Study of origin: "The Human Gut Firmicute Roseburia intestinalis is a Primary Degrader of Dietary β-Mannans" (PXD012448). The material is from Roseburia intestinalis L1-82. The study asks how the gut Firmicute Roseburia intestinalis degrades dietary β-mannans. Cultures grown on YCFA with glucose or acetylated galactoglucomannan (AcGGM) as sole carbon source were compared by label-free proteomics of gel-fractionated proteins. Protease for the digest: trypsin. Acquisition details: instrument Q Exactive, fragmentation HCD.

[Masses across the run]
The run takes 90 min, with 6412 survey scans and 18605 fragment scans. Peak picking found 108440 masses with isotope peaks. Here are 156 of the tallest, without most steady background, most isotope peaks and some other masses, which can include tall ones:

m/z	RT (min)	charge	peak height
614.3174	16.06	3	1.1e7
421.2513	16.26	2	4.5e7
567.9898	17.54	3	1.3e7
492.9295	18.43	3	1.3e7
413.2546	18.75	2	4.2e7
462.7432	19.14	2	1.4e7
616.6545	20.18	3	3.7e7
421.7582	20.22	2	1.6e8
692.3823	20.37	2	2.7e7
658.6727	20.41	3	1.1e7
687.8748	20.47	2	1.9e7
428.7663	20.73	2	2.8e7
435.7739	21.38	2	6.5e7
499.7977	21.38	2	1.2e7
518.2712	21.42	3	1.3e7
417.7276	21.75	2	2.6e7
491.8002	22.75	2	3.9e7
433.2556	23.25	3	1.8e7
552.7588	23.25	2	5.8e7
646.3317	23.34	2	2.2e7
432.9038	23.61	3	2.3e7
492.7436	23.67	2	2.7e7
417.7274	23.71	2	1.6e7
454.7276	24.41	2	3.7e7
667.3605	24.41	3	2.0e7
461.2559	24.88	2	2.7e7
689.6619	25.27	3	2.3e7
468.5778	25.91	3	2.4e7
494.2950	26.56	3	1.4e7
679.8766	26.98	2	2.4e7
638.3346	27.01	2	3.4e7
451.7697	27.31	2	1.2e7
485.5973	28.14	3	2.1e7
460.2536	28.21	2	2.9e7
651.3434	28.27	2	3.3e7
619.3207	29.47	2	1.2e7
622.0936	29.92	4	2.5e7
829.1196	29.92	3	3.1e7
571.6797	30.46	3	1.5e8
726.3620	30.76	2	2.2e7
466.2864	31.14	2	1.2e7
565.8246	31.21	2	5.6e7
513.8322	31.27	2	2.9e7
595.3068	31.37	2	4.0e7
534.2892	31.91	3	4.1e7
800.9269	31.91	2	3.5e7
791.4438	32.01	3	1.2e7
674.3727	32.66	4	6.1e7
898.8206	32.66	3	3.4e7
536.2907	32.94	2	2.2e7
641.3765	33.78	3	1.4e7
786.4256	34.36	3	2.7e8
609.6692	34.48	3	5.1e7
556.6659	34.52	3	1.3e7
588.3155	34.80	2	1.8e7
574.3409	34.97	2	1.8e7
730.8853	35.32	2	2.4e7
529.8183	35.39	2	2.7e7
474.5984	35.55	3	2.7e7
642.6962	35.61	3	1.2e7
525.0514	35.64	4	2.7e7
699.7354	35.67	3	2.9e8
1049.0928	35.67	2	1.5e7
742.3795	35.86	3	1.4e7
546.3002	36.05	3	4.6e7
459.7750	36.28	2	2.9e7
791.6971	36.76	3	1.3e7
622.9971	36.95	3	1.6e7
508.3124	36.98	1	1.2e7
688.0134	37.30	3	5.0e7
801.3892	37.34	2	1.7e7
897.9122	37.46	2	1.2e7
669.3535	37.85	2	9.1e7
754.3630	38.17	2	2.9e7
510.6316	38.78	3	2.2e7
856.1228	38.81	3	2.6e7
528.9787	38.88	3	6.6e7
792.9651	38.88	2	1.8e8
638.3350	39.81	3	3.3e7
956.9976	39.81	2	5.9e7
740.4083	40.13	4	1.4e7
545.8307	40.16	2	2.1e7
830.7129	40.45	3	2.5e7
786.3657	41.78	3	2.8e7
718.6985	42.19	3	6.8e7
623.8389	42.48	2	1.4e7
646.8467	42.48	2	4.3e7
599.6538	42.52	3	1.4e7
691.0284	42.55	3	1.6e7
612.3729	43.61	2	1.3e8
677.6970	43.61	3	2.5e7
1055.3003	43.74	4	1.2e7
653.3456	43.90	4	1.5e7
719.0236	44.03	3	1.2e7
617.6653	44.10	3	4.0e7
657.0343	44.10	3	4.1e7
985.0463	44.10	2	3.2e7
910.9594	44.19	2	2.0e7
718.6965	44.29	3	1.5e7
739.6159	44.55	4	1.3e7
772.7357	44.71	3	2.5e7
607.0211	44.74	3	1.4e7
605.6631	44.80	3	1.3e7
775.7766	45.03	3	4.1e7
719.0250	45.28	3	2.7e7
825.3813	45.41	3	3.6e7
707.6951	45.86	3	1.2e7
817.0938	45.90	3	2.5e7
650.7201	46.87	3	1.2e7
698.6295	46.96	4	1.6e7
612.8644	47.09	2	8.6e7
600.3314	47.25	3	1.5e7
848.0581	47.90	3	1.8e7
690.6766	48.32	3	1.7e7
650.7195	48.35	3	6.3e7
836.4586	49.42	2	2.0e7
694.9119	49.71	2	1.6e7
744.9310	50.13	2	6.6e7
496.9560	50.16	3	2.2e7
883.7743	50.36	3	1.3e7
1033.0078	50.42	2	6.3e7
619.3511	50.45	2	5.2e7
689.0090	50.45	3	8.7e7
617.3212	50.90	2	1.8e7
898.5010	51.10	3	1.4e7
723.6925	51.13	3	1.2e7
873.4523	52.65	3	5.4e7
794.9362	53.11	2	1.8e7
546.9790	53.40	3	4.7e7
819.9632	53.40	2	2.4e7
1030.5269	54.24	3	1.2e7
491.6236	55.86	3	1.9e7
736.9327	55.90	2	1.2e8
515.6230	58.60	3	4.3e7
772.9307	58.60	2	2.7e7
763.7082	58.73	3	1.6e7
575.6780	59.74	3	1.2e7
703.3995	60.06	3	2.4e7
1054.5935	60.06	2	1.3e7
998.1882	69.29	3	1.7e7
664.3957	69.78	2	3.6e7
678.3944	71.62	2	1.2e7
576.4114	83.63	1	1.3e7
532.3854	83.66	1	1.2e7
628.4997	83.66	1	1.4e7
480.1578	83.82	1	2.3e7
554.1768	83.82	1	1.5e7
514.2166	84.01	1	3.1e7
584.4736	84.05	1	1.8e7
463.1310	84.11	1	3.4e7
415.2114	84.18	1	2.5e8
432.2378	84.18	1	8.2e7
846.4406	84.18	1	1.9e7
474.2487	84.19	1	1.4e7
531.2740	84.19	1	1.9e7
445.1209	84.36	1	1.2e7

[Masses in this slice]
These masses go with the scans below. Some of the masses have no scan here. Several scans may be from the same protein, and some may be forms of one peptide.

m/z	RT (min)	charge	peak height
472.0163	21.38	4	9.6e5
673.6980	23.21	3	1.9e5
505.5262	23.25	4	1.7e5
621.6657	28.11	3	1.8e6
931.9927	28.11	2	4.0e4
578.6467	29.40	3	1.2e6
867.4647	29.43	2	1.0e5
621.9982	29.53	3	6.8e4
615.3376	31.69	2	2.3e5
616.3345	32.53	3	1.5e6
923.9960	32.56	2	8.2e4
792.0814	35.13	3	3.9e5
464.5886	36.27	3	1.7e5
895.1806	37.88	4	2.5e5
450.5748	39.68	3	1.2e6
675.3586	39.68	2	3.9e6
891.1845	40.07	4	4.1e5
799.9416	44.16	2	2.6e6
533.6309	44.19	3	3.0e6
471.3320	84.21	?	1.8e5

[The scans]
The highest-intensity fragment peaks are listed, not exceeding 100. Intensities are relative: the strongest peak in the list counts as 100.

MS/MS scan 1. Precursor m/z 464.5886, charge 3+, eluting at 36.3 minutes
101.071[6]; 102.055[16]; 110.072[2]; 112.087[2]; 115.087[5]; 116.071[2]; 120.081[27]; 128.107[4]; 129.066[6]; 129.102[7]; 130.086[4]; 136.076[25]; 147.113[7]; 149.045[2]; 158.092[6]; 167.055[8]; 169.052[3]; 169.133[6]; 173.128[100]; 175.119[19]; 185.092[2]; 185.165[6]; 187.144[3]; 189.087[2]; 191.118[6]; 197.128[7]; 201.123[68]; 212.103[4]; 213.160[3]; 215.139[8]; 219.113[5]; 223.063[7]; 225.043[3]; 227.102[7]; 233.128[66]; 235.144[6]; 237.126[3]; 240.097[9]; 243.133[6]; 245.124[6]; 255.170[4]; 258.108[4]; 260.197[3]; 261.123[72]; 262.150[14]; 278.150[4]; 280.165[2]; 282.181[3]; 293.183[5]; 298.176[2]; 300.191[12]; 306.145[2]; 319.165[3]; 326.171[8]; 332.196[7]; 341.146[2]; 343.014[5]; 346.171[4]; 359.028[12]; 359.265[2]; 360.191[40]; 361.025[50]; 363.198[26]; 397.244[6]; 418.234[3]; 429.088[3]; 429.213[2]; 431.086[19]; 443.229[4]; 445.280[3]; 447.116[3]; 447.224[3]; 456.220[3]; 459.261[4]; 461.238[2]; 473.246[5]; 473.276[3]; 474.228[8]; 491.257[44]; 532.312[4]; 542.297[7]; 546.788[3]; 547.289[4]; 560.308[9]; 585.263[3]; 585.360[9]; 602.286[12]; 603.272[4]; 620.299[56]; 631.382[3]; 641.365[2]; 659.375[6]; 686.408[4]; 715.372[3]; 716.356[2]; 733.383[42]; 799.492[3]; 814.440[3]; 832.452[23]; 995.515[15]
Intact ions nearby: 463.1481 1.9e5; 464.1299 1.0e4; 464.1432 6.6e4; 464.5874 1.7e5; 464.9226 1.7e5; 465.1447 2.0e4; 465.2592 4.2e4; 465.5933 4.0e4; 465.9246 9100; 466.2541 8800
Shortlist:
1. SLVPYVIEQTSR, confident, 99%
From: ATP-dependent Clp protease proteolytic subunit (clpP, C7GE01)
Ions assigned: [(101.071, "immonium Q"), (102.055, "immonium E"), (112.087, "immonium R-NH3"), (136.076, "immonium Y"), (158.092, "y1-NH3"), (169.133, "internal VP-CO"), (173.128, "a2"), (175.119, "y1"), (185.165, "internal LV-CO"), (189.087, "internal TS"), (197.128, "internal VP"), (201.123, "b2"), (213.160, "internal LV"), (215.139, "internal IE-CO"), (233.128, "internal PY-CO"), (237.126, "y4-H2O^2"), (240.097, "internal EQ-H2O"), (243.133, "internal IE"), (245.124, "y2-NH3"), (258.108, "internal EQ"), (261.123, "internal PY"), (262.150, "y2"), (282.181, "b3-H2O"), (300.191, "b3"), (346.171, "y3-NH3"), (360.191, "internal VPY"), (363.198, "y3"), (397.244, "b4"), (459.261, "internal VPYV"), (473.246, "y4-H2O"), (473.276, "internal LVPY"), (474.228, "y4-NH3"), (491.257, "y4"), (532.312, "a5"), (542.297, "b5-H2O"), (546.788, "y9^2"), (547.289, "y9^2 iso1"), (560.308, "b5"), (602.286, "y5-H2O"), (603.272, "y5-NH3"), (620.299, "y5"), (631.382, "a6"), (641.365, "b6-H2O"), (659.375, "b6"), (715.372, "y6-H2O"), (716.356, "y6-NH3"), (733.383, "y6"), (814.440, "y7-H2O"), (832.452, "y7"), (995.515, "y8")]
Likely co-fragmented peptide: FASSTVLTPEVLK/3 at m/z 464.60, with y1 147.113, b2 219.113, y2 260.197, b3 306.145, y3 359.265, y5 585.360, y6 686.408, y7 799.492

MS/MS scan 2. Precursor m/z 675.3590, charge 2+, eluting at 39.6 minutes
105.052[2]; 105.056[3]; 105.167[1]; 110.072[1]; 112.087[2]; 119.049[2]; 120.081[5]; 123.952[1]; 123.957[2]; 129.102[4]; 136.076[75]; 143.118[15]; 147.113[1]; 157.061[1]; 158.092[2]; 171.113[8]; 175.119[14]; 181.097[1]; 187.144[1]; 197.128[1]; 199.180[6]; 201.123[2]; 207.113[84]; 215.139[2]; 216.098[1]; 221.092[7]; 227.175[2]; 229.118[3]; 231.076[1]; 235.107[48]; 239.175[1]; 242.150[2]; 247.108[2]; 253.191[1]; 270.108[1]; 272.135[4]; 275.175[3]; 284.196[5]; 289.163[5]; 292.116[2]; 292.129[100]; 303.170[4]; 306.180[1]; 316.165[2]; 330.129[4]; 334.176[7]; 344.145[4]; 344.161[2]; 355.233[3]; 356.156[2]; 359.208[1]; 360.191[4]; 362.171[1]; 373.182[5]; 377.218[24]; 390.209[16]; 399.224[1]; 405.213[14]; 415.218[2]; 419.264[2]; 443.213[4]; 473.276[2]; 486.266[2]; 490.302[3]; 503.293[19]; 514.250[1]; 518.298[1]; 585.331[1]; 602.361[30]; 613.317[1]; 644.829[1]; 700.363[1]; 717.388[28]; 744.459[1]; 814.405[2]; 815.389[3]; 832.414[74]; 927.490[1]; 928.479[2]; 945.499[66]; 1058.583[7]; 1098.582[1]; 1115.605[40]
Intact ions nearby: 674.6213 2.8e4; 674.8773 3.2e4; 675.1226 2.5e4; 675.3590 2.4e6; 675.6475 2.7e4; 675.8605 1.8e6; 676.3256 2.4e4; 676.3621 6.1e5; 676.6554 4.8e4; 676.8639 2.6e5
Shortlist:
1. AYGLIDDVITNR, confident, 99%
From: ATP-dependent Clp protease proteolytic subunit (clpP, C7GE01)
Ions assigned: [(112.087, "immonium R-NH3"), (136.076, "immonium Y"), (143.118, "internal GL-CO"), (158.092, "y1-NH3"), (171.113, "internal GL"), (175.119, "y1"), (187.144, "internal IT-CO"), (197.128, "internal IT-H2O"), (199.180, "internal LI-CO"), (201.123, "internal ID-CO"), (207.113, "a2"), (215.139, "internal IT"), (216.098, "internal TN"), (221.092, "internal YG"), (227.175, "internal LI"), (229.118, "internal ID"), (235.107, "b2"), (272.135, "y2-NH3"), (284.196, "internal GLI"), (289.163, "y2"), (292.129, "b3"), (330.129, "internal DDV"), (334.176, "internal YGL"), (344.145, "internal IDD"), (373.182, "y3-NH3"), (377.218, "a4"), (390.209, "y3"), (399.224, "internal GLID"), (405.213, "b4"), (443.213, "internal IDDV"), (486.266, "y4-NH3"), (490.302, "a5"), (503.293, "y4"), (518.298, "b5"), (585.331, "y5-NH3"), (602.361, "y5"), (700.363, "y6-NH3"), (717.388, "y6"), (814.405, "y7-H2O"), (815.389, "y7-NH3"), (832.414, "y7"), (927.490, "y8-H2O"), (928.479, "y8-NH3"), (945.499, "y8"), (1058.583, "y9"), (1098.582, "y10-NH3"), (1115.605, "y10")]

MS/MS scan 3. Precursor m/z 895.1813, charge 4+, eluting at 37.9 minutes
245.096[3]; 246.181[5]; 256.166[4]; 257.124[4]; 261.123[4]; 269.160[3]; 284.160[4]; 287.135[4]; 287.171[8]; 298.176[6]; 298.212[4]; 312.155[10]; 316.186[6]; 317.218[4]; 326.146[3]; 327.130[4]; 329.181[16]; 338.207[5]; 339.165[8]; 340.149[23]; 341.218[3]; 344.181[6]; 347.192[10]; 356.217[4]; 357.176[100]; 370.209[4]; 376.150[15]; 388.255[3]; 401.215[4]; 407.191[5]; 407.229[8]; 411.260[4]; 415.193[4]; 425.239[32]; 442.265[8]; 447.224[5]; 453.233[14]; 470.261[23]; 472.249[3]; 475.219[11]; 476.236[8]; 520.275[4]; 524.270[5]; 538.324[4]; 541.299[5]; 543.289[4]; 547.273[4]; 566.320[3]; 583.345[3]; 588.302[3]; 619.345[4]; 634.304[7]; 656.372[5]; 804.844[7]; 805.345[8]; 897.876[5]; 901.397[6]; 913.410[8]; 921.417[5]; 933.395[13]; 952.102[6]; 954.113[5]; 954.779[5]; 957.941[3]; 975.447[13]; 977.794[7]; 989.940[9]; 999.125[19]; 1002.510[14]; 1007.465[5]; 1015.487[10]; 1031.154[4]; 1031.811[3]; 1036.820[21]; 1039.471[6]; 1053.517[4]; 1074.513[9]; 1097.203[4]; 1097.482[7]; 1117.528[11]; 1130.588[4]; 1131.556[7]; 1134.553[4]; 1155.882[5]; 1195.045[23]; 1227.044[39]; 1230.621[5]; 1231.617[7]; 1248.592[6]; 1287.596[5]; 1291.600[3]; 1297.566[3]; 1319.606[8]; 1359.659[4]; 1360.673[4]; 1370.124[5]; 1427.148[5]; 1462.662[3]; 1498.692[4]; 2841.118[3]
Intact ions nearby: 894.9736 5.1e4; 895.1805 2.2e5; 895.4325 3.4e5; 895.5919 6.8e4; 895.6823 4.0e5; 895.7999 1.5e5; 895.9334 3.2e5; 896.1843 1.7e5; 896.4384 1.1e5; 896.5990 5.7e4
Shortlist:
1. LNEILAANTGKPYDVIAADTERDYYM[+15.9949]SAEEAK, confident, 98%
From: ATP-dependent Clp protease proteolytic subunit (clpP, C7GE01)
Ions assigned: [(256.166, "internal LAA"), (257.124, "internal AAN"), (261.123, "internal PY"), (269.160, "internal TGK-H2O"), (287.135, "internal ANT"), (287.171, "internal TGK"), (298.212, "internal ILA"), (329.181, "a3"), (338.207, "internal EIL-H2O"), (339.165, "b3-H2O"), (340.149, "b3-NH3"), (347.192, "y3"), (356.217, "internal EIL"), (357.176, "b3"), (370.209, "internal LAAN"), (376.150, "internal PYD"), (401.215, "internal NTGK"), (442.265, "a4"), (453.233, "b4-NH3"), (470.261, "b4"), (475.219, "internal PYDV"), (476.236, "y4"), (547.273, "y5"), (566.320, "b5-NH3"), (583.345, "b5"), (588.302, "internal PYDVI"), (634.304, "y6"), (804.844, "y13^2"), (805.345, "y13^2 iso1"), (897.876, "y15^2"), (901.397, "y16-CH4SO^2"), (933.395, "y16^2"), (957.941, "y17-CH4SO^2"), (975.447, "y26^3"), (989.940, "y17^2"), (999.125, "y27^3"), (1036.820, "y28^3"), (1039.471, "y18^2"), (1074.513, "y29^3"), (1117.528, "y30^3"), (1195.045, "y21-CH4SO^2"), (1227.044, "y21^2"), (1287.596, "y23-CH4SO^2"), (1319.606, "y23^2"), (1370.124, "y24^2"), (1427.148, "y25^2"), (1462.662, "y26^2")]

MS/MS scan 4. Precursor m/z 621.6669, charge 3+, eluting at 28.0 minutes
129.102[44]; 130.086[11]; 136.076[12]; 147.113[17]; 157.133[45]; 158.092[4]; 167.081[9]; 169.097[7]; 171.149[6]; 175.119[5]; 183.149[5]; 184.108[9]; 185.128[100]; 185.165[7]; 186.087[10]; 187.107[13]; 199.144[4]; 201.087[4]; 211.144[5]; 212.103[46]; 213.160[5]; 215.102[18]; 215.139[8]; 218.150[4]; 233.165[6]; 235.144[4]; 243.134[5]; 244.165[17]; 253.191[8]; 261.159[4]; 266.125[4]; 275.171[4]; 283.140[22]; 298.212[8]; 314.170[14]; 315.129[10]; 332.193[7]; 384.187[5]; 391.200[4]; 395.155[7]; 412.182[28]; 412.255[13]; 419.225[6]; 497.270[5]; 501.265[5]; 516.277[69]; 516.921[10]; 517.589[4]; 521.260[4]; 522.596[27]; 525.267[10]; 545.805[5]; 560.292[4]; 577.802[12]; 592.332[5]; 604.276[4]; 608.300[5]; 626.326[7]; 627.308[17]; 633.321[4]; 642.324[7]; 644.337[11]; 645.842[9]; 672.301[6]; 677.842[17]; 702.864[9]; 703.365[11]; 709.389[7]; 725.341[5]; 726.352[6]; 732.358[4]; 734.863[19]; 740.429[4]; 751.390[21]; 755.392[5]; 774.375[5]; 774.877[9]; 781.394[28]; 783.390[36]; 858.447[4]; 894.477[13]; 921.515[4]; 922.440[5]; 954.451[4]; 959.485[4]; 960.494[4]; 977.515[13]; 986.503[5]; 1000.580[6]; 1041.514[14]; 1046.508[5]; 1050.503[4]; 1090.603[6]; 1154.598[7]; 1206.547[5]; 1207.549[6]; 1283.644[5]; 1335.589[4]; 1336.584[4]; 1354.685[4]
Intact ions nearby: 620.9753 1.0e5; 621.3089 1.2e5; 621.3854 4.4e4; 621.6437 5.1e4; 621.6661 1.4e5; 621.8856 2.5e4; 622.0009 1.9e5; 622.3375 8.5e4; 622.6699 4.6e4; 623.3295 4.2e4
Shortlist:
1. LALPNAEIM[+15.9949]IHQPSGGAK, confident, 99%
From: ATP-dependent Clp protease proteolytic subunit (clpP, C7GE01)
Ions assigned: [(129.102, "y1-H2O"), (130.086, "y1-NH3"), (147.113, "y1"), (157.133, "a2"), (158.092, "internal NA-CO"), (183.149, "internal LP-CO"), (184.108, "internal PN-CO"), (185.128, "b2"), (186.087, "internal NA"), (201.087, "internal AE"), (211.144, "internal LP"), (212.103, "internal PN"), (215.139, "internal EI-CO"), (218.150, "y2"), (243.134, "internal EI"), (266.125, "internal HQ"), (275.171, "y3"), (283.140, "internal PNA"), (298.212, "b3"), (315.129, "internal NAE"), (332.193, "y4"), (391.200, "y8^2"), (412.182, "internal PNAE"), (419.225, "y5"), (516.277, "y6"), (521.260, "y10^2"), (522.596, "y15^3"), (525.267, "internal PNAEI"), (545.805, "y11-CH4SO^2"), (560.292, "y16^3"), (577.802, "y11^2"), (626.326, "y7-H2O"), (627.308, "y7-NH3"), (633.321, "y12-H2O^2"), (642.324, "y12^2"), (644.337, "y7"), (645.842, "y13-CH4SO^2"), (672.301, "internal PNAEIM[+15.9949]"), (677.842, "y13^2"), (702.864, "y14-CH4SO^2"), (703.365, "y14-CH4SO^2 iso1"), (709.389, "b7"), (726.352, "y14-NH3^2"), (734.863, "y14^2"), (751.390, "y15-CH4SO^2"), (774.877, "y15-NH3^2"), (781.394, "y8"), (783.390, "y15^2"), (894.477, "y9"), (977.515, "y10-CH4SO"), (1041.514, "y10"), (1090.603, "y11-CH4SO"), (1154.598, "y11"), (1283.644, "y12"), (1354.685, "y13")]
Likely co-fragmented peptide: VDVVLEC[+57.0215]SGFYTSKEK/3 at m/z 620.98, with b2 215.102, b3 314.170, y5 592.332, y6 755.392, y8 959.485, y9 1046.508, y10 1206.547, y11 1335.589

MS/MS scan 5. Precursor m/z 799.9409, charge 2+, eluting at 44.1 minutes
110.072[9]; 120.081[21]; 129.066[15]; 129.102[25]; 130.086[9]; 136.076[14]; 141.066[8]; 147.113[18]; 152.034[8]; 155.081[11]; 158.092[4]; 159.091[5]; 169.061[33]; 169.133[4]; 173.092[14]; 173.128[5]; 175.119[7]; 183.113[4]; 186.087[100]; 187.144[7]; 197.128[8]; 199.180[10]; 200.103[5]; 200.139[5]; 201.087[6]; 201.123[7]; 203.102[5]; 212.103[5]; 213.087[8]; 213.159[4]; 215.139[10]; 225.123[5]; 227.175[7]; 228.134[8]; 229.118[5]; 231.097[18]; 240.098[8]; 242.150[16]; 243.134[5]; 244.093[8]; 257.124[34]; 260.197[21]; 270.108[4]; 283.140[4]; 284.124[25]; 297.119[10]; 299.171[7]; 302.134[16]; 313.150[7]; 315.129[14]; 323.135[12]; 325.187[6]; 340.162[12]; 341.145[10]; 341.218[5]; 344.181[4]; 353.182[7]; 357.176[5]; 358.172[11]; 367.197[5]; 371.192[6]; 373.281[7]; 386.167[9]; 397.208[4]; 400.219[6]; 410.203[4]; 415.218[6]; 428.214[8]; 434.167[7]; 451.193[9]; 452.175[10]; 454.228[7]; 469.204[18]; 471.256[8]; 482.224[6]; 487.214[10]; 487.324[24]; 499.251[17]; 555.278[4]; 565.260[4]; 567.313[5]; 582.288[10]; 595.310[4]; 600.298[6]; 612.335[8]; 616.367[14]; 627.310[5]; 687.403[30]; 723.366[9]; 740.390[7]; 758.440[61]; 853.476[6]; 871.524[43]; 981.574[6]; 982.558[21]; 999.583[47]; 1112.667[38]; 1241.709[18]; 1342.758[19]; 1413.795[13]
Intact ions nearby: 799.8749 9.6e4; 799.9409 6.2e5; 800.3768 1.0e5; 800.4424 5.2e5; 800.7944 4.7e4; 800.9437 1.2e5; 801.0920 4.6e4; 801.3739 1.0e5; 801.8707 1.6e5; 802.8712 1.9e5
Shortlist:
1. GQATEIQIAAENILK, confident, 99%
From: ATP-dependent Clp protease proteolytic subunit (clpP, C7GE01)
Ions assigned: [(129.102, "y1-H2O"), (130.086, "y1-NH3"), (147.113, "y1"), (155.081, "internal AT-H2O"), (158.092, "a2"), (169.061, "b2-NH3"), (173.092, "internal AT"), (186.087, "b2"), (199.180, "internal IL-CO"), (200.103, "internal QA"), (200.139, "internal NI-CO"), (201.087, "internal AE"), (203.102, "internal TE-CO"), (213.087, "internal TE-H2O"), (215.139, "internal EI-CO"), (225.123, "internal EI-H2O"), (227.175, "internal IL"), (228.134, "internal NI"), (231.097, "internal TE"), (240.098, "b3-NH3"), (242.150, "internal IQ"), (243.134, "internal EI"), (244.093, "internal EN"), (257.124, "b3"), (260.197, "y2"), (284.124, "internal ATE-H2O"), (297.119, "internal AEN-H2O"), (302.134, "internal ATE"), (315.129, "internal AEN"), (340.162, "b4-H2O"), (341.145, "b4-NH3"), (341.218, "internal NIL"), (344.181, "internal TEI"), (353.182, "internal EIQ-H2O"), (357.176, "internal ENI"), (358.172, "b4"), (371.192, "internal EIQ"), (373.281, "y3"), (386.167, "internal AAEN"), (415.218, "internal ATEI"), (428.214, "internal AENI"), (469.204, "b5-H2O"), (487.214, "b5"), (487.324, "y4"), (582.288, "b6-H2O"), (600.298, "b6"), (616.367, "y5"), (687.403, "y6"), (758.440, "y7"), (871.524, "y8"), (981.574, "y9-H2O"), (982.558, "y9-NH3"), (999.583, "y9"), (1112.667, "y10"), (1241.709, "y11"), (1342.758, "y12"), (1413.795, "y13")]

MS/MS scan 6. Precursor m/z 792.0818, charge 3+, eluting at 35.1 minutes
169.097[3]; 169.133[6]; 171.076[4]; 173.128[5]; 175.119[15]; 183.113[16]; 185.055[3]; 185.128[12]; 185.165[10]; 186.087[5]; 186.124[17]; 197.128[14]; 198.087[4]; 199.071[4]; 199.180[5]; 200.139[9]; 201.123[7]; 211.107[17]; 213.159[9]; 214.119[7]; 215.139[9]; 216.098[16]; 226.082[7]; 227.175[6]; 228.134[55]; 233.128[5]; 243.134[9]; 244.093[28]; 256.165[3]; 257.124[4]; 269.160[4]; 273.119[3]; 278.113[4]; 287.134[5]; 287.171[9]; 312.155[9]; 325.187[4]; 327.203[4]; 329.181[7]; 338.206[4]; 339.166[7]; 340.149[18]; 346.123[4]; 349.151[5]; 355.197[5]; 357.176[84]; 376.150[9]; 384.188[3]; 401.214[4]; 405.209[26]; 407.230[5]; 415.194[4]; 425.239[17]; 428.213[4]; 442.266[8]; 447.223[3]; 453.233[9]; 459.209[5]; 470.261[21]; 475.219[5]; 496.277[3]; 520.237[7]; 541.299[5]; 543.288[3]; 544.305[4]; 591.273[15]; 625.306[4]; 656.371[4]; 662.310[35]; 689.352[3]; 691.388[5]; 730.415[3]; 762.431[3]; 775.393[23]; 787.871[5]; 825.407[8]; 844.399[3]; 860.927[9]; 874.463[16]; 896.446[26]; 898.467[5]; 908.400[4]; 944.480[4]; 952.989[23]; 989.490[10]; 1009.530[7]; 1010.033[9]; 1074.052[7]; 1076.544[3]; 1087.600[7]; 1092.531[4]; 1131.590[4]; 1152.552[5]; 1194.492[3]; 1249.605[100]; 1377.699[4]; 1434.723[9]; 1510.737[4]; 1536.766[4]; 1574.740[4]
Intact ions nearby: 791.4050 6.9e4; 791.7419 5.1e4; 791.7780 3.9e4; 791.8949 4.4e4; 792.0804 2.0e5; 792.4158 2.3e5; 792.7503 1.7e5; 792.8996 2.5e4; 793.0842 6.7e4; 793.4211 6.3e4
Compared with scan 3, the neutral mass is about 1203.47 Da lighter. Recurring here: that scan's b3 and b4. Moved by the same mass, divided by the ion's charge: scan 3's y21^2 to 625.306 (y11^2 here), y25^2 to 825.407 (y15^2 here), y26^2 to 860.927 (y16^2 here).
Shortlist:
1. LNEILAANTGKPYDVIAADTER, confident, 99%
From: ATP-dependent Clp protease proteolytic subunit (clpP, C7GE01)
Ions assigned: [(175.119, "y1"), (185.128, "internal LA"), (185.165, "internal VI-CO"), (186.087, "internal AN"), (186.124, "internal GK"), (198.087, "internal NT-H2O"), (199.180, "internal IL-CO"), (200.139, "a2"), (211.107, "b2-NH3"), (213.159, "internal VI"), (215.139, "internal EI-CO"), (216.098, "internal NT"), (226.082, "internal NE-H2O"), (227.175, "internal IL"), (228.134, "b2"), (243.134, "internal EI"), (244.093, "internal NE"), (256.165, "internal LAA"), (257.124, "internal AAN"), (269.160, "internal TGK-H2O"), (273.119, "internal NTG"), (287.134, "y2-NH3"), (287.171, "internal TGK"), (329.181, "a3"), (339.166, "b3-H2O"), (340.149, "b3-NH3"), (346.123, "internal DTE"), (357.176, "b3"), (376.150, "internal PYD"), (401.214, "internal NTGK"), (405.209, "y3"), (442.266, "a4"), (453.233, "b4-NH3"), (470.261, "b4"), (475.219, "internal PYDV"), (520.237, "y4"), (591.273, "y5"), (625.306, "y11^2"), (662.310, "y6"), (689.352, "y12^2"), (775.393, "y7"), (825.407, "y15^2"), (860.927, "y16^2"), (874.463, "y8"), (896.446, "y17^2"), (944.480, "y18-NH3^2"), (952.989, "y18^2"), (989.490, "y9"), (1009.530, "y19^2"), (1010.033, "y19^2 iso1"), (1074.052, "y20^2"), (1152.552, "y10"), (1249.605, "y11"), (1377.699, "y12"), (1434.723, "y13")]

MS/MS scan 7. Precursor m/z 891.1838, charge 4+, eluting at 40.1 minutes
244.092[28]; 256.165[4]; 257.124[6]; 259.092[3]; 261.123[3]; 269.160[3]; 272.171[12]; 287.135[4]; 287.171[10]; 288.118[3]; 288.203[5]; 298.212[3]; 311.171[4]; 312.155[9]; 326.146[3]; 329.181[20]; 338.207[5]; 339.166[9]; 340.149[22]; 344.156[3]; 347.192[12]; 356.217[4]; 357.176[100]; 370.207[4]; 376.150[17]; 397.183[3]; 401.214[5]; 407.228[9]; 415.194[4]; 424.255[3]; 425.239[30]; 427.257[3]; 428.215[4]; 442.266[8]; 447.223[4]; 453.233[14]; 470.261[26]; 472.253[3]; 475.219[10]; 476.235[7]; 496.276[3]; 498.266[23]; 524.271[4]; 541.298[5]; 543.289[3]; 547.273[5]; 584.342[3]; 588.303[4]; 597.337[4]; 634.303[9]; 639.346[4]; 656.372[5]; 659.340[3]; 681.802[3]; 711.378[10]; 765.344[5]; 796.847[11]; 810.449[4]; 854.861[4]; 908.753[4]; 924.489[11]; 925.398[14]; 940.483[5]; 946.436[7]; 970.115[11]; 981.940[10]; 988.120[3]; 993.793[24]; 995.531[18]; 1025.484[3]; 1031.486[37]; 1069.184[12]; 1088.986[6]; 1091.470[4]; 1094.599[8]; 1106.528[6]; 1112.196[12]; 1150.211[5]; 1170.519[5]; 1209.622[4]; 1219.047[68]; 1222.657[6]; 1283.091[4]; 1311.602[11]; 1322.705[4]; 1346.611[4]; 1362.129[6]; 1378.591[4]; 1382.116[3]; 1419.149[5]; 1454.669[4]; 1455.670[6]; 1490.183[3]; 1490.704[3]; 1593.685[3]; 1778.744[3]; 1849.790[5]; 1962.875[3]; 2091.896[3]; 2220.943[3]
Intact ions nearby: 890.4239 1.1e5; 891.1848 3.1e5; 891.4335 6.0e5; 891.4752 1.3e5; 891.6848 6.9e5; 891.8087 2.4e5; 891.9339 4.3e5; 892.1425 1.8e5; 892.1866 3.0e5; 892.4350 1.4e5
Relative to scan 3, this peptide measures about 15.99 Da lighter. The peaks in common include scan 3's b3, b4, y3, y4, y5 and y6. Shifted by that mass, divided by the ion's charge: that scan's y13^2 to 796.847, y16^2 to 925.398, y17^2 to 981.940, y21^2 to 1219.047, y23^2 to 1311.602.
Shortlist:
1. LNEILAANTGKPYDVIAADTERDYYMSAEEAK, confident, 99%
From: ATP-dependent Clp protease proteolytic subunit (clpP, C7GE01)
Ions assigned: [(244.092, "internal NE"), (256.165, "internal LAA"), (257.124, "internal AAN"), (259.092, "internal EE"), (261.123, "internal PY"), (269.160, "internal TGK-H2O"), (287.135, "internal ANT"), (287.171, "internal TGK"), (288.118, "internal ADT"), (298.212, "internal ILA"), (329.181, "a3"), (338.207, "internal EIL-H2O"), (339.166, "b3-H2O"), (340.149, "b3-NH3"), (344.156, "internal ANTG"), (347.192, "y3"), (356.217, "internal EIL"), (357.176, "b3"), (370.207, "internal LAAN"), (376.150, "internal PYD"), (427.257, "internal EILA"), (442.266, "a4"), (453.233, "b4-NH3"), (470.261, "b4"), (475.219, "internal PYDV"), (476.235, "y4"), (547.273, "y5"), (588.303, "internal PYDVI"), (634.303, "y6"), (659.340, "internal PYDVIA"), (681.802, "y11^2"), (765.344, "y7"), (796.847, "y13^2"), (925.398, "y16^2"), (946.436, "y25^3"), (970.115, "y26^3"), (981.940, "y17^2"), (993.793, "y27^3"), (1069.184, "y29^3"), (1088.986, "y19^2"), (1091.470, "y9"), (1112.196, "y30^3"), (1150.211, "y31^3"), (1170.519, "y20^2"), (1219.047, "y21^2"), (1283.091, "y22^2"), (1311.602, "y23^2"), (1362.129, "y24^2"), (1419.149, "y25^2"), (1454.669, "y26^2"), (1490.183, "y27^2"), (1778.744, "y15"), (1849.790, "y16"), (1962.875, "y17")]
Likely co-fragmented peptide: LKVDYYGTPTAIQQVANVNVPEPR/3 at m/z 891.47, with y2 272.171, y3 401.214, y4 498.266, y5 597.337, y6 711.378, y7 810.449, y8 924.489, y9 995.531, y10 1094.599, y11 1222.657, b12 1322.705

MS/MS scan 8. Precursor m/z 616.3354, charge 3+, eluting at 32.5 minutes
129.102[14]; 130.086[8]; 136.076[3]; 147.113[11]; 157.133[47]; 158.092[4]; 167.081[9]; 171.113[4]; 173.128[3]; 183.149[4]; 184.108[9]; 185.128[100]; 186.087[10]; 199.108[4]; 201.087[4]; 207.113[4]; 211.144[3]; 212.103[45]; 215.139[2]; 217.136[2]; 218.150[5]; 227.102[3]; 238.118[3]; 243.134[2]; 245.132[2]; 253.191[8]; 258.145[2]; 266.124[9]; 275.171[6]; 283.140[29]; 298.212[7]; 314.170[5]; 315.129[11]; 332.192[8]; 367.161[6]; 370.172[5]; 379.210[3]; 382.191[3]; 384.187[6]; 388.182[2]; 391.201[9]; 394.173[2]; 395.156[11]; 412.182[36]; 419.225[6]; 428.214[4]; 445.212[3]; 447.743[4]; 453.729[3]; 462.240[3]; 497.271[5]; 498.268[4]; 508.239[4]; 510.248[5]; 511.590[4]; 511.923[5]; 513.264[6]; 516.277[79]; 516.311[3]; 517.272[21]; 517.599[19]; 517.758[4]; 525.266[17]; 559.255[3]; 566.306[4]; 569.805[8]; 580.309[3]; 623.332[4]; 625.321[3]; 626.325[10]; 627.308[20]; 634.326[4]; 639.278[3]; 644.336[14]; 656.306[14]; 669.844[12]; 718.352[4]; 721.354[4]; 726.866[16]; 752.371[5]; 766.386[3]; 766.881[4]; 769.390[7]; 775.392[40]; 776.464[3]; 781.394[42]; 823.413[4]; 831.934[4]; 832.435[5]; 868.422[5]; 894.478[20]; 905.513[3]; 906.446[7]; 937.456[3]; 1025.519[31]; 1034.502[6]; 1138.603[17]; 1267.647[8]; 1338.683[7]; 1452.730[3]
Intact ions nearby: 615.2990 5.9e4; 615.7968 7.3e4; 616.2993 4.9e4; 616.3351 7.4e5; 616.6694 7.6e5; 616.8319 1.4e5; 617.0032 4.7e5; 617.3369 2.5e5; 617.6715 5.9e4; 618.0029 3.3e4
Relative to scan 4, the neutral mass is about 15.99 Da lighter. Shared peaks include that scan's y3, y4, y5, y6, y7, y8, y8^2 and y9. Shifted by that mass, divided by the ion's charge: scan 4's y10 to 1025.519, y10^2 to 513.264, y11 to 1138.603, y11^2 to 569.805, y12 to 1267.647.
Shortlist:
1. LALPNAEIMIHQPSGGAK, confident, 99%
From: ATP-dependent Clp protease proteolytic subunit (clpP, C7GE01)
Ions assigned: [(129.102, "y1-H2O"), (130.086, "y1-NH3"), (147.113, "y1"), (157.133, "a2"), (158.092, "internal NA-CO"), (183.149, "internal LP-CO"), (184.108, "internal PN-CO"), (185.128, "b2"), (186.087, "internal NA"), (201.087, "internal AE"), (211.144, "internal LP"), (212.103, "internal PN"), (215.139, "internal EI-CO"), (217.136, "internal IM-CO"), (218.150, "y2"), (243.134, "internal EI"), (245.132, "internal IM"), (258.145, "y3-NH3"), (266.124, "internal HQ"), (275.171, "y3"), (283.140, "internal PNA"), (298.212, "b3"), (314.170, "internal AEI"), (315.129, "internal NAE"), (332.192, "y4"), (370.172, "internal QPSG"), (379.210, "internal IHQ"), (382.191, "y8-H2O^2"), (391.201, "y8^2"), (412.182, "internal PNAE"), (419.225, "y5"), (428.214, "internal NAEI"), (445.212, "internal AEIM"), (447.743, "y9^2"), (498.268, "y6-H2O"), (510.248, "internal MIHQ"), (513.264, "y10^2"), (516.277, "y6"), (525.266, "internal PNAEI"), (569.805, "y11^2"), (625.321, "y12-H2O^2"), (626.325, "y7-H2O"), (627.308, "y7-NH3"), (634.326, "y12^2"), (644.336, "y7"), (656.306, "internal PNAEIM"), (669.844, "y13^2"), (718.352, "y14-NH3^2"), (726.866, "y14^2"), (766.386, "y15-H2O^2"), (766.881, "y15-NH3^2"), (775.392, "y15^2"), (781.394, "y8"), (831.934, "y16^2"), (832.435, "y16^2 iso1"), (894.478, "y9"), (1025.519, "y10"), (1138.603, "y11"), (1267.647, "y12"), (1338.683, "y13"), (1452.730, "y14")]

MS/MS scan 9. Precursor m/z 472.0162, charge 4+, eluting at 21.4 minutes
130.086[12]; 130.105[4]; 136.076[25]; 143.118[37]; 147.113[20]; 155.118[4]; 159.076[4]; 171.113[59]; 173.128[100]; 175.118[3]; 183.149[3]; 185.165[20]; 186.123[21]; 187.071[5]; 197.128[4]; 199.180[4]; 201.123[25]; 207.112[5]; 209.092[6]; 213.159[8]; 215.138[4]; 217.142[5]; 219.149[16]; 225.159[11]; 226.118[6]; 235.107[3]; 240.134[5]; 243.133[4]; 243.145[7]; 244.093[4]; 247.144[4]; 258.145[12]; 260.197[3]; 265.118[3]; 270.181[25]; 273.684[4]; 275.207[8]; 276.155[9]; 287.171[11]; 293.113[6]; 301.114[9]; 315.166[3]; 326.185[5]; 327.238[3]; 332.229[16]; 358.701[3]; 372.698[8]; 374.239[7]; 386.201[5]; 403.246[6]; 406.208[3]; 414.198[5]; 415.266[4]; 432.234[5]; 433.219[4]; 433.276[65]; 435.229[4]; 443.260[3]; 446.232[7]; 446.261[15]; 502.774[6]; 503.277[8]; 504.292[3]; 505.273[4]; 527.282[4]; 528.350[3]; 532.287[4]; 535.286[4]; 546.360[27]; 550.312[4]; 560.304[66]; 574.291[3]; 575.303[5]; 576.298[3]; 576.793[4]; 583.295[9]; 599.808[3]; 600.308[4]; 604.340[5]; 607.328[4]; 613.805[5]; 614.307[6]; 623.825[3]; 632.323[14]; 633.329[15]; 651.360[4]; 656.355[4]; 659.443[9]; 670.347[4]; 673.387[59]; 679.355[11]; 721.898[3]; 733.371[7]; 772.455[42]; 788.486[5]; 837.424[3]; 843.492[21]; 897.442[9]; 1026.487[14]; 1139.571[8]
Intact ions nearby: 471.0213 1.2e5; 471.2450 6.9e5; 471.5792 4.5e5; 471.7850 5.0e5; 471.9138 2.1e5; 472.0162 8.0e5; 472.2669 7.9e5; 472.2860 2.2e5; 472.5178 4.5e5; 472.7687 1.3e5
Shortlist:
1. GQATEIQIAAENILK[+57.0215]TK, unlikely, 30%
From: ATP-dependent Clp protease proteolytic subunit (clpP, C7GE01), if the peptide is right
Ions assigned: [(130.086, "y1-NH3"), (147.113, "y1"), (217.142, "y3^2"), (273.684, "y4^2"), (415.266, "y3-H2O"), (433.276, "y3"), (443.260, "y7-NH3^2"), (528.350, "y4-H2O"), (546.360, "y4"), (659.443, "y5")]

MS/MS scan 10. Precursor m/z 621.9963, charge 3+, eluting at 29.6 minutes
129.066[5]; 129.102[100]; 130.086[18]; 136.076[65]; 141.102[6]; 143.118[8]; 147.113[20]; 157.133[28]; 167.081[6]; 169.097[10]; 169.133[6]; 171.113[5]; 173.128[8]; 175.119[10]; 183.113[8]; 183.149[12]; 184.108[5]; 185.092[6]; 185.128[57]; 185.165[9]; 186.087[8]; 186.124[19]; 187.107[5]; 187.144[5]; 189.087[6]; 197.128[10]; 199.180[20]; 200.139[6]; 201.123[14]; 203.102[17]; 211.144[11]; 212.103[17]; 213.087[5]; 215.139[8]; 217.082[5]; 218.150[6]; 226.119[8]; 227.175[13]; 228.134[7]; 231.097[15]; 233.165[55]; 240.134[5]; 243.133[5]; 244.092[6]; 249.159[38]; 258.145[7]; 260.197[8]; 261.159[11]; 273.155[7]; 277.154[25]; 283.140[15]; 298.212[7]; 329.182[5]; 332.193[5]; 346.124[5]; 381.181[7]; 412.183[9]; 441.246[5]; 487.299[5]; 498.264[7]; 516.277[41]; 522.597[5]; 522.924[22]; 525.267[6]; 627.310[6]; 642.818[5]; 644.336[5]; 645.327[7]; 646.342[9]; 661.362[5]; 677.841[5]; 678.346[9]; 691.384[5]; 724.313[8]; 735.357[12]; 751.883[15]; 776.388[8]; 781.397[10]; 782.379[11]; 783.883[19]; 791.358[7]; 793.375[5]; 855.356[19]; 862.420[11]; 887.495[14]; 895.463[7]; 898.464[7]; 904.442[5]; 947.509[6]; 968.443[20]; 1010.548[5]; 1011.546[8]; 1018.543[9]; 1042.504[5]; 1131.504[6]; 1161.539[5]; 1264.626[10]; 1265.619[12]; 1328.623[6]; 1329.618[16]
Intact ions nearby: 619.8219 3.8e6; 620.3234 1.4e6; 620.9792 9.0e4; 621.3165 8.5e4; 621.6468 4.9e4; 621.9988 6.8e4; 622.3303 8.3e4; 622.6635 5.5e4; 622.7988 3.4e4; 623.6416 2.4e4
Relative to scan 4, this peptide measures about 0.99 Da heavier. Shared peaks include that scan's b2, b3, y1, y2, y4 and y6. Shifted by that mass, divided by the ion's charge: scan 4's y7 to 645.327, y8 to 782.379, y9 to 895.463, y10 to 1042.504, y12^2 to 642.818.
Shortlist:
1. LALPNAEIM[+15.9949]IHQ[+0.9840]PSGGAK, probable, 90%
From: ATP-dependent Clp protease proteolytic subunit (clpP, C7GE01)
Ions assigned: [(129.102, "y1-H2O"), (130.086, "y1-NH3"), (147.113, "y1"), (157.133, "a2"), (185.128, "b2"), (186.087, "internal GGA"), (200.139, "y2-H2O"), (201.123, "y2-NH3"), (218.150, "y2"), (258.145, "y3-NH3"), (283.140, "internal PNA"), (298.212, "b3"), (332.193, "y4"), (412.183, "internal PNAE"), (498.264, "y6-H2O"), (516.277, "y6"), (522.924, "y15^3"), (525.267, "internal PNAEI"), (627.310, "y7-H2O"), (642.818, "y12^2"), (645.327, "y7"), (691.384, "b7-H2O"), (735.357, "y14^2"), (751.883, "y15-CH4SO^2"), (782.379, "y8"), (783.883, "y15^2"), (895.463, "y9"), (1042.504, "y10")]

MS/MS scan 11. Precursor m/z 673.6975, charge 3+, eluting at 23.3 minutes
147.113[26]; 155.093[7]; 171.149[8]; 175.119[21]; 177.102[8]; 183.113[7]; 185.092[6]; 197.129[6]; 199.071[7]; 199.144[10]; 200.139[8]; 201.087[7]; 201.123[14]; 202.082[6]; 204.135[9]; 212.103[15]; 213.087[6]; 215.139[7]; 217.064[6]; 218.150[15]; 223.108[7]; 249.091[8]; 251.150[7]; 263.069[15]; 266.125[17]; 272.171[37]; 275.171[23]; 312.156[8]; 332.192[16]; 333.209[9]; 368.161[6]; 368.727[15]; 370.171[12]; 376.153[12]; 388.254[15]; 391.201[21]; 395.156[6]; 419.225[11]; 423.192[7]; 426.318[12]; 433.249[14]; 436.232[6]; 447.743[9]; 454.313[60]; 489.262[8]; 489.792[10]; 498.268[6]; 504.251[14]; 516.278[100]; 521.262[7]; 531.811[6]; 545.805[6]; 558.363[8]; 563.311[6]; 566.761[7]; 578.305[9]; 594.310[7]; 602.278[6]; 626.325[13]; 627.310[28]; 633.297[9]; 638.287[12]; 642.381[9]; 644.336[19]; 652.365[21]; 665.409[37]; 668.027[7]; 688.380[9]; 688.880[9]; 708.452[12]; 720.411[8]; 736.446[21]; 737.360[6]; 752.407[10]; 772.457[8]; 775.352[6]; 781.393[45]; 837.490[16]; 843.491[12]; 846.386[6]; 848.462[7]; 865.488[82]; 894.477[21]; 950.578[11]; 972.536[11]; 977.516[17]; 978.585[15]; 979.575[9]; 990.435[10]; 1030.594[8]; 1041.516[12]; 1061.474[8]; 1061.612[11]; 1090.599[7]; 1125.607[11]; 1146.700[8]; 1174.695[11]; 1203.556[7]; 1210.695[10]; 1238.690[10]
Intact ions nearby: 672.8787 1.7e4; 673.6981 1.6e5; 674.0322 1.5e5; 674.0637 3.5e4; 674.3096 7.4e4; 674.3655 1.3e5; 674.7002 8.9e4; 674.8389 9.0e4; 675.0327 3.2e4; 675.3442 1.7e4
Compared with scan 4, this peptide measures about 156.09 Da heavier. The peaks in common include that scan's y5, y6, y7, y8, y8^2, y9, y10 and y10^2. Moved by the same mass: scan 4's b3 to 454.313 (b4 here), b7 to 865.488 (b8 here).
Shortlist:
1. RLALPNAEIM[+15.9949]IHQPSGGAK, confident, 99%
From: ATP-dependent Clp protease proteolytic subunit (clpP, C7GE01)
Ions assigned: [(147.113, "y1"), (185.092, "internal PS"), (200.139, "y2-H2O"), (201.087, "internal AE"), (201.123, "y2-NH3"), (202.082, "internal SGG"), (212.103, "internal PN"), (218.150, "y2"), (251.150, "internal IH"), (266.125, "internal HQ"), (275.171, "y3"), (332.192, "y4"), (333.209, "b6^2"), (368.727, "b7^2"), (370.171, "internal QPSG"), (391.201, "y8^2"), (419.225, "y5"), (426.318, "a4"), (433.249, "b8^2"), (447.743, "y9^2"), (454.313, "b4"), (489.262, "y10-CH4SO^2"), (489.792, "b9^2"), (498.268, "y6-H2O"), (516.278, "y6"), (521.262, "y10^2"), (563.311, "b10^2"), (626.325, "y7-H2O"), (627.310, "y7-NH3"), (644.336, "y7"), (652.365, "precursor-CH4SO^3"), (665.409, "b6"), (668.027, "precursor-NH3^3"), (688.380, "b12^2"), (688.880, "b12^2 iso1"), (708.452, "a7"), (736.446, "b7"), (752.407, "b13^2"), (781.393, "y8"), (837.490, "a8"), (848.462, "b8-NH3"), (865.488, "b8"), (894.477, "y9"), (977.516, "y10-CH4SO"), (1041.516, "y10"), (1061.612, "b10-CH4SO"), (1090.599, "y11-CH4SO"), (1125.607, "b10"), (1174.695, "b11-CH4SO"), (1210.695, "a11"), (1238.690, "b11")]
Likely co-fragmented peptide: M[+15.9949]DLSNLQAAAGSAHSDNFR/3 at m/z 674.31, with y1 175.119, b2 263.069, b3 376.153, y3 436.232, y5 638.287, y6 775.352, y7 846.386, y9 990.435, y10 1061.474, y12 1203.556

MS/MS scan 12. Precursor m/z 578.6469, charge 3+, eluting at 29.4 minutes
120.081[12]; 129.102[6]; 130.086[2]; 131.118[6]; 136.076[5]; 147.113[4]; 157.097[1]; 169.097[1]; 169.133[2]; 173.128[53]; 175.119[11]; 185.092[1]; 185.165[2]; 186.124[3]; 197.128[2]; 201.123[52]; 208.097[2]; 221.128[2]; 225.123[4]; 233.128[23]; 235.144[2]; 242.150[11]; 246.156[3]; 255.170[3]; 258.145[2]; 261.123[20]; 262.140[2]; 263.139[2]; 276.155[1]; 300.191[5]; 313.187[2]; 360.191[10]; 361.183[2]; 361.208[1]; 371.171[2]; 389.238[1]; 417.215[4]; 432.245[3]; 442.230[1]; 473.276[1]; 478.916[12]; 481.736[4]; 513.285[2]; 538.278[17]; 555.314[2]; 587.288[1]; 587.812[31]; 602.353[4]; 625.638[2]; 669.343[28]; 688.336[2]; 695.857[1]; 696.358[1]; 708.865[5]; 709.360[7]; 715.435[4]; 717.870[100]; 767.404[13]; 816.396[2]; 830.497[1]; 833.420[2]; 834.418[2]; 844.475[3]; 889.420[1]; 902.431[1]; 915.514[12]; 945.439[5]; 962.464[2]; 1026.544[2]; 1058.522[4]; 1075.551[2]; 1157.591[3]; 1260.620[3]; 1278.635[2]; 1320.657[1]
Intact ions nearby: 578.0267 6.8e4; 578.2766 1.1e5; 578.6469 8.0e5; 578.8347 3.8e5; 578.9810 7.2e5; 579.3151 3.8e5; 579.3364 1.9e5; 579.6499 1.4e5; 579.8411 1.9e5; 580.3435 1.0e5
Against scan 1, this peptide measures about 342.17 Da heavier. The peaks in common include that scan's b2, b3 and y1. Moved by the same mass, divided by the ion's charge: that scan's y4 to 833.420 (y7 here), y5 to 962.464 (y8 here), y6 to 1075.551 (y9 here), y9^2 to 717.870 (y12^2 here).
Shortlist:
1. SLVPYVIEQTSRGER, confident, 99%
From: ATP-dependent Clp protease proteolytic subunit (clpP, C7GE01)
Ions assigned: [(136.076, "immonium Y"), (169.133, "internal VP-CO"), (173.128, "a2"), (175.119, "y1"), (197.128, "internal VP"), (201.123, "b2"), (233.128, "internal PY-CO"), (235.144, "internal YV-CO"), (261.123, "internal PY"), (263.139, "internal YV"), (300.191, "b3"), (360.191, "internal VPY"), (361.183, "y3"), (417.215, "y7^2"), (473.276, "internal LVPY"), (478.916, "y12^3"), (481.736, "y8^2"), (538.278, "y9^2"), (587.288, "y5-NH3"), (587.812, "y10^2"), (669.343, "y11^2"), (688.336, "y6-NH3"), (708.865, "y12-H2O^2"), (709.360, "y12-NH3^2"), (717.870, "y12^2"), (767.404, "y13^2"), (816.396, "y7-NH3"), (833.420, "y7"), (945.439, "y8-NH3"), (962.464, "y8"), (1058.522, "y9-NH3"), (1075.551, "y9"), (1157.591, "y10-NH3"), (1320.657, "y11-NH3")]
Likely co-fragmented peptide: LQAELGLAVDK/2 at m/z 578.83, with y1 147.113, b2 242.150, y2 262.140, b3 313.187, y3 361.208, y4 432.245, b4 442.230, b5 555.314, y6 602.353, y7 715.435, y8 844.475, y9 915.514

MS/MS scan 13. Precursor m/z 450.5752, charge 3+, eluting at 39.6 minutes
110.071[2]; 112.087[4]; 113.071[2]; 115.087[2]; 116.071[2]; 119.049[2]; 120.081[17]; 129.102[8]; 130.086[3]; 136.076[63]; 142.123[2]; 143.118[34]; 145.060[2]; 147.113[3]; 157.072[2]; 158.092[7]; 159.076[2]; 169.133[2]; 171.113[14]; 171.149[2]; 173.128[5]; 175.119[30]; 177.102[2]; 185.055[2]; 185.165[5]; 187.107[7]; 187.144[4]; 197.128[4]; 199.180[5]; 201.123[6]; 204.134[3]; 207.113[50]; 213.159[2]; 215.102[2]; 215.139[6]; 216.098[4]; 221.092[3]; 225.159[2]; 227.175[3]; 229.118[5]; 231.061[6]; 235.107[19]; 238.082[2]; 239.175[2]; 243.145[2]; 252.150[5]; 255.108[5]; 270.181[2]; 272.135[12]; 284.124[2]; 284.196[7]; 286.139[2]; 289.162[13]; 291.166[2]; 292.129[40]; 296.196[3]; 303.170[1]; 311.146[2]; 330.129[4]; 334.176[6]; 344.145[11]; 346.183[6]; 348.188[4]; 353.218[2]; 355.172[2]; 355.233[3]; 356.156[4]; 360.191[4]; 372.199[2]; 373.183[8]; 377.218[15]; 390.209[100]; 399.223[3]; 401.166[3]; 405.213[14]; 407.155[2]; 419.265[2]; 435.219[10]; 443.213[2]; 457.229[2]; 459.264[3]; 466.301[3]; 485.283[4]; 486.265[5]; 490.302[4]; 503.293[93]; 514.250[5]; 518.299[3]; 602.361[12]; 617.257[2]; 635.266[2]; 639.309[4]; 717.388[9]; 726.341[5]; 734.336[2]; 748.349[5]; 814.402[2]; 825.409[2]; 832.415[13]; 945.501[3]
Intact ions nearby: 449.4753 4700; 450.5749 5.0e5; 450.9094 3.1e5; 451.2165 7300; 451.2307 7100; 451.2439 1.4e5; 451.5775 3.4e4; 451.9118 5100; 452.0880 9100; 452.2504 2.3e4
The same neutral mass as scan 2, at another charge and at about the same time. Shared peaks include scan 2's y1, y2, y3, y4, y5, y6, y7 and y8.
Shortlist:
1. AYGLIDDVITNR, confident, 99%
From: ATP-dependent Clp protease proteolytic subunit (clpP, C7GE01)
Ions assigned: [(112.087, "immonium R-NH3"), (136.076, "immonium Y"), (143.118, "internal GL-CO"), (158.092, "y1-NH3"), (171.113, "internal GL"), (175.119, "y1"), (185.165, "internal VI-CO"), (187.107, "internal DV-CO"), (187.144, "internal IT-CO"), (197.128, "internal IT-H2O"), (199.180, "internal LI-CO"), (201.123, "internal ID-CO"), (207.113, "a2"), (213.159, "internal VI"), (215.102, "internal DV"), (215.139, "internal IT"), (216.098, "internal TN"), (221.092, "internal YG"), (227.175, "internal LI"), (229.118, "internal ID"), (231.061, "internal DD"), (235.107, "b2"), (243.145, "y4-H2O^2"), (252.150, "y4^2"), (272.135, "y2-NH3"), (284.196, "internal GLI"), (289.162, "y2"), (292.129, "b3"), (330.129, "internal DDV"), (334.176, "internal YGL"), (344.145, "internal IDD"), (372.199, "y3-H2O"), (373.183, "y3-NH3"), (377.218, "a4"), (390.209, "y3"), (399.223, "internal GLID"), (405.213, "b4"), (443.213, "internal IDDV"), (457.229, "internal LIDD"), (485.283, "y4-H2O"), (486.265, "y4-NH3"), (490.302, "a5"), (503.293, "y4"), (518.299, "b5"), (602.361, "y5"), (717.388, "y6"), (748.349, "b7"), (814.402, "y7-H2O"), (832.415, "y7"), (945.501, "y8")]

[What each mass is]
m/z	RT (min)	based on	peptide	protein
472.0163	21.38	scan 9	GQATEIQIAAENILK[+57.0215]TK (only a guess)	clpP, if the peptide is right
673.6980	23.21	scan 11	RLALPNAEIM[+15.9949]IHQPSGGAK	clpP
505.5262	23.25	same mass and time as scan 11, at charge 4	RLALPNAEIM[+15.9949]IHQPSGGAK	clpP
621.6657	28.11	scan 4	LALPNAEIM[+15.9949]IHQPSGGAK	clpP
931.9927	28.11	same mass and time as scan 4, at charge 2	LALPNAEIM[+15.9949]IHQPSGGAK	clpP
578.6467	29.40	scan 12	SLVPYVIEQTSRGER	clpP
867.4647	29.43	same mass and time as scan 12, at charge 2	SLVPYVIEQTSRGER	clpP
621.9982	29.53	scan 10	LALPNAEIM[+15.9949]IHQ[+0.9840]PSGGAK	clpP
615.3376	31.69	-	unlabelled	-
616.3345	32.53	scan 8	LALPNAEIMIHQPSGGAK	clpP
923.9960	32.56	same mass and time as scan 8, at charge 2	LALPNAEIMIHQPSGGAK	clpP
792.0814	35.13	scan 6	LNEILAANTGKPYDVIAADTER	clpP
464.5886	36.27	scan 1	SLVPYVIEQTSR	clpP
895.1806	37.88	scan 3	LNEILAANTGKPYDVIAADTERDYYM[+15.9949]SAEEAK	clpP
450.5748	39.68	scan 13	AYGLIDDVITNR	clpP
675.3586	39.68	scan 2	AYGLIDDVITNR	clpP
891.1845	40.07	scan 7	LNEILAANTGKPYDVIAADTERDYYMSAEEAK	clpP
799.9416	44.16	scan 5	GQATEIQIAAENILK	clpP
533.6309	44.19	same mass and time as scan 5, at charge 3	GQATEIQIAAENILK	clpP
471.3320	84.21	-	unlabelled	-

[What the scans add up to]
- Scans 1, 2, 3, 4, 5, 6, 7, 8, 10, 11, 12 and 13: 8 peptides of ATP-dependent Clp protease proteolytic subunit (clpP, C7GE01). These scans cover residues 2-16, 112-145 and 150-193 of its 193 residues. Scan 9 may belong here too.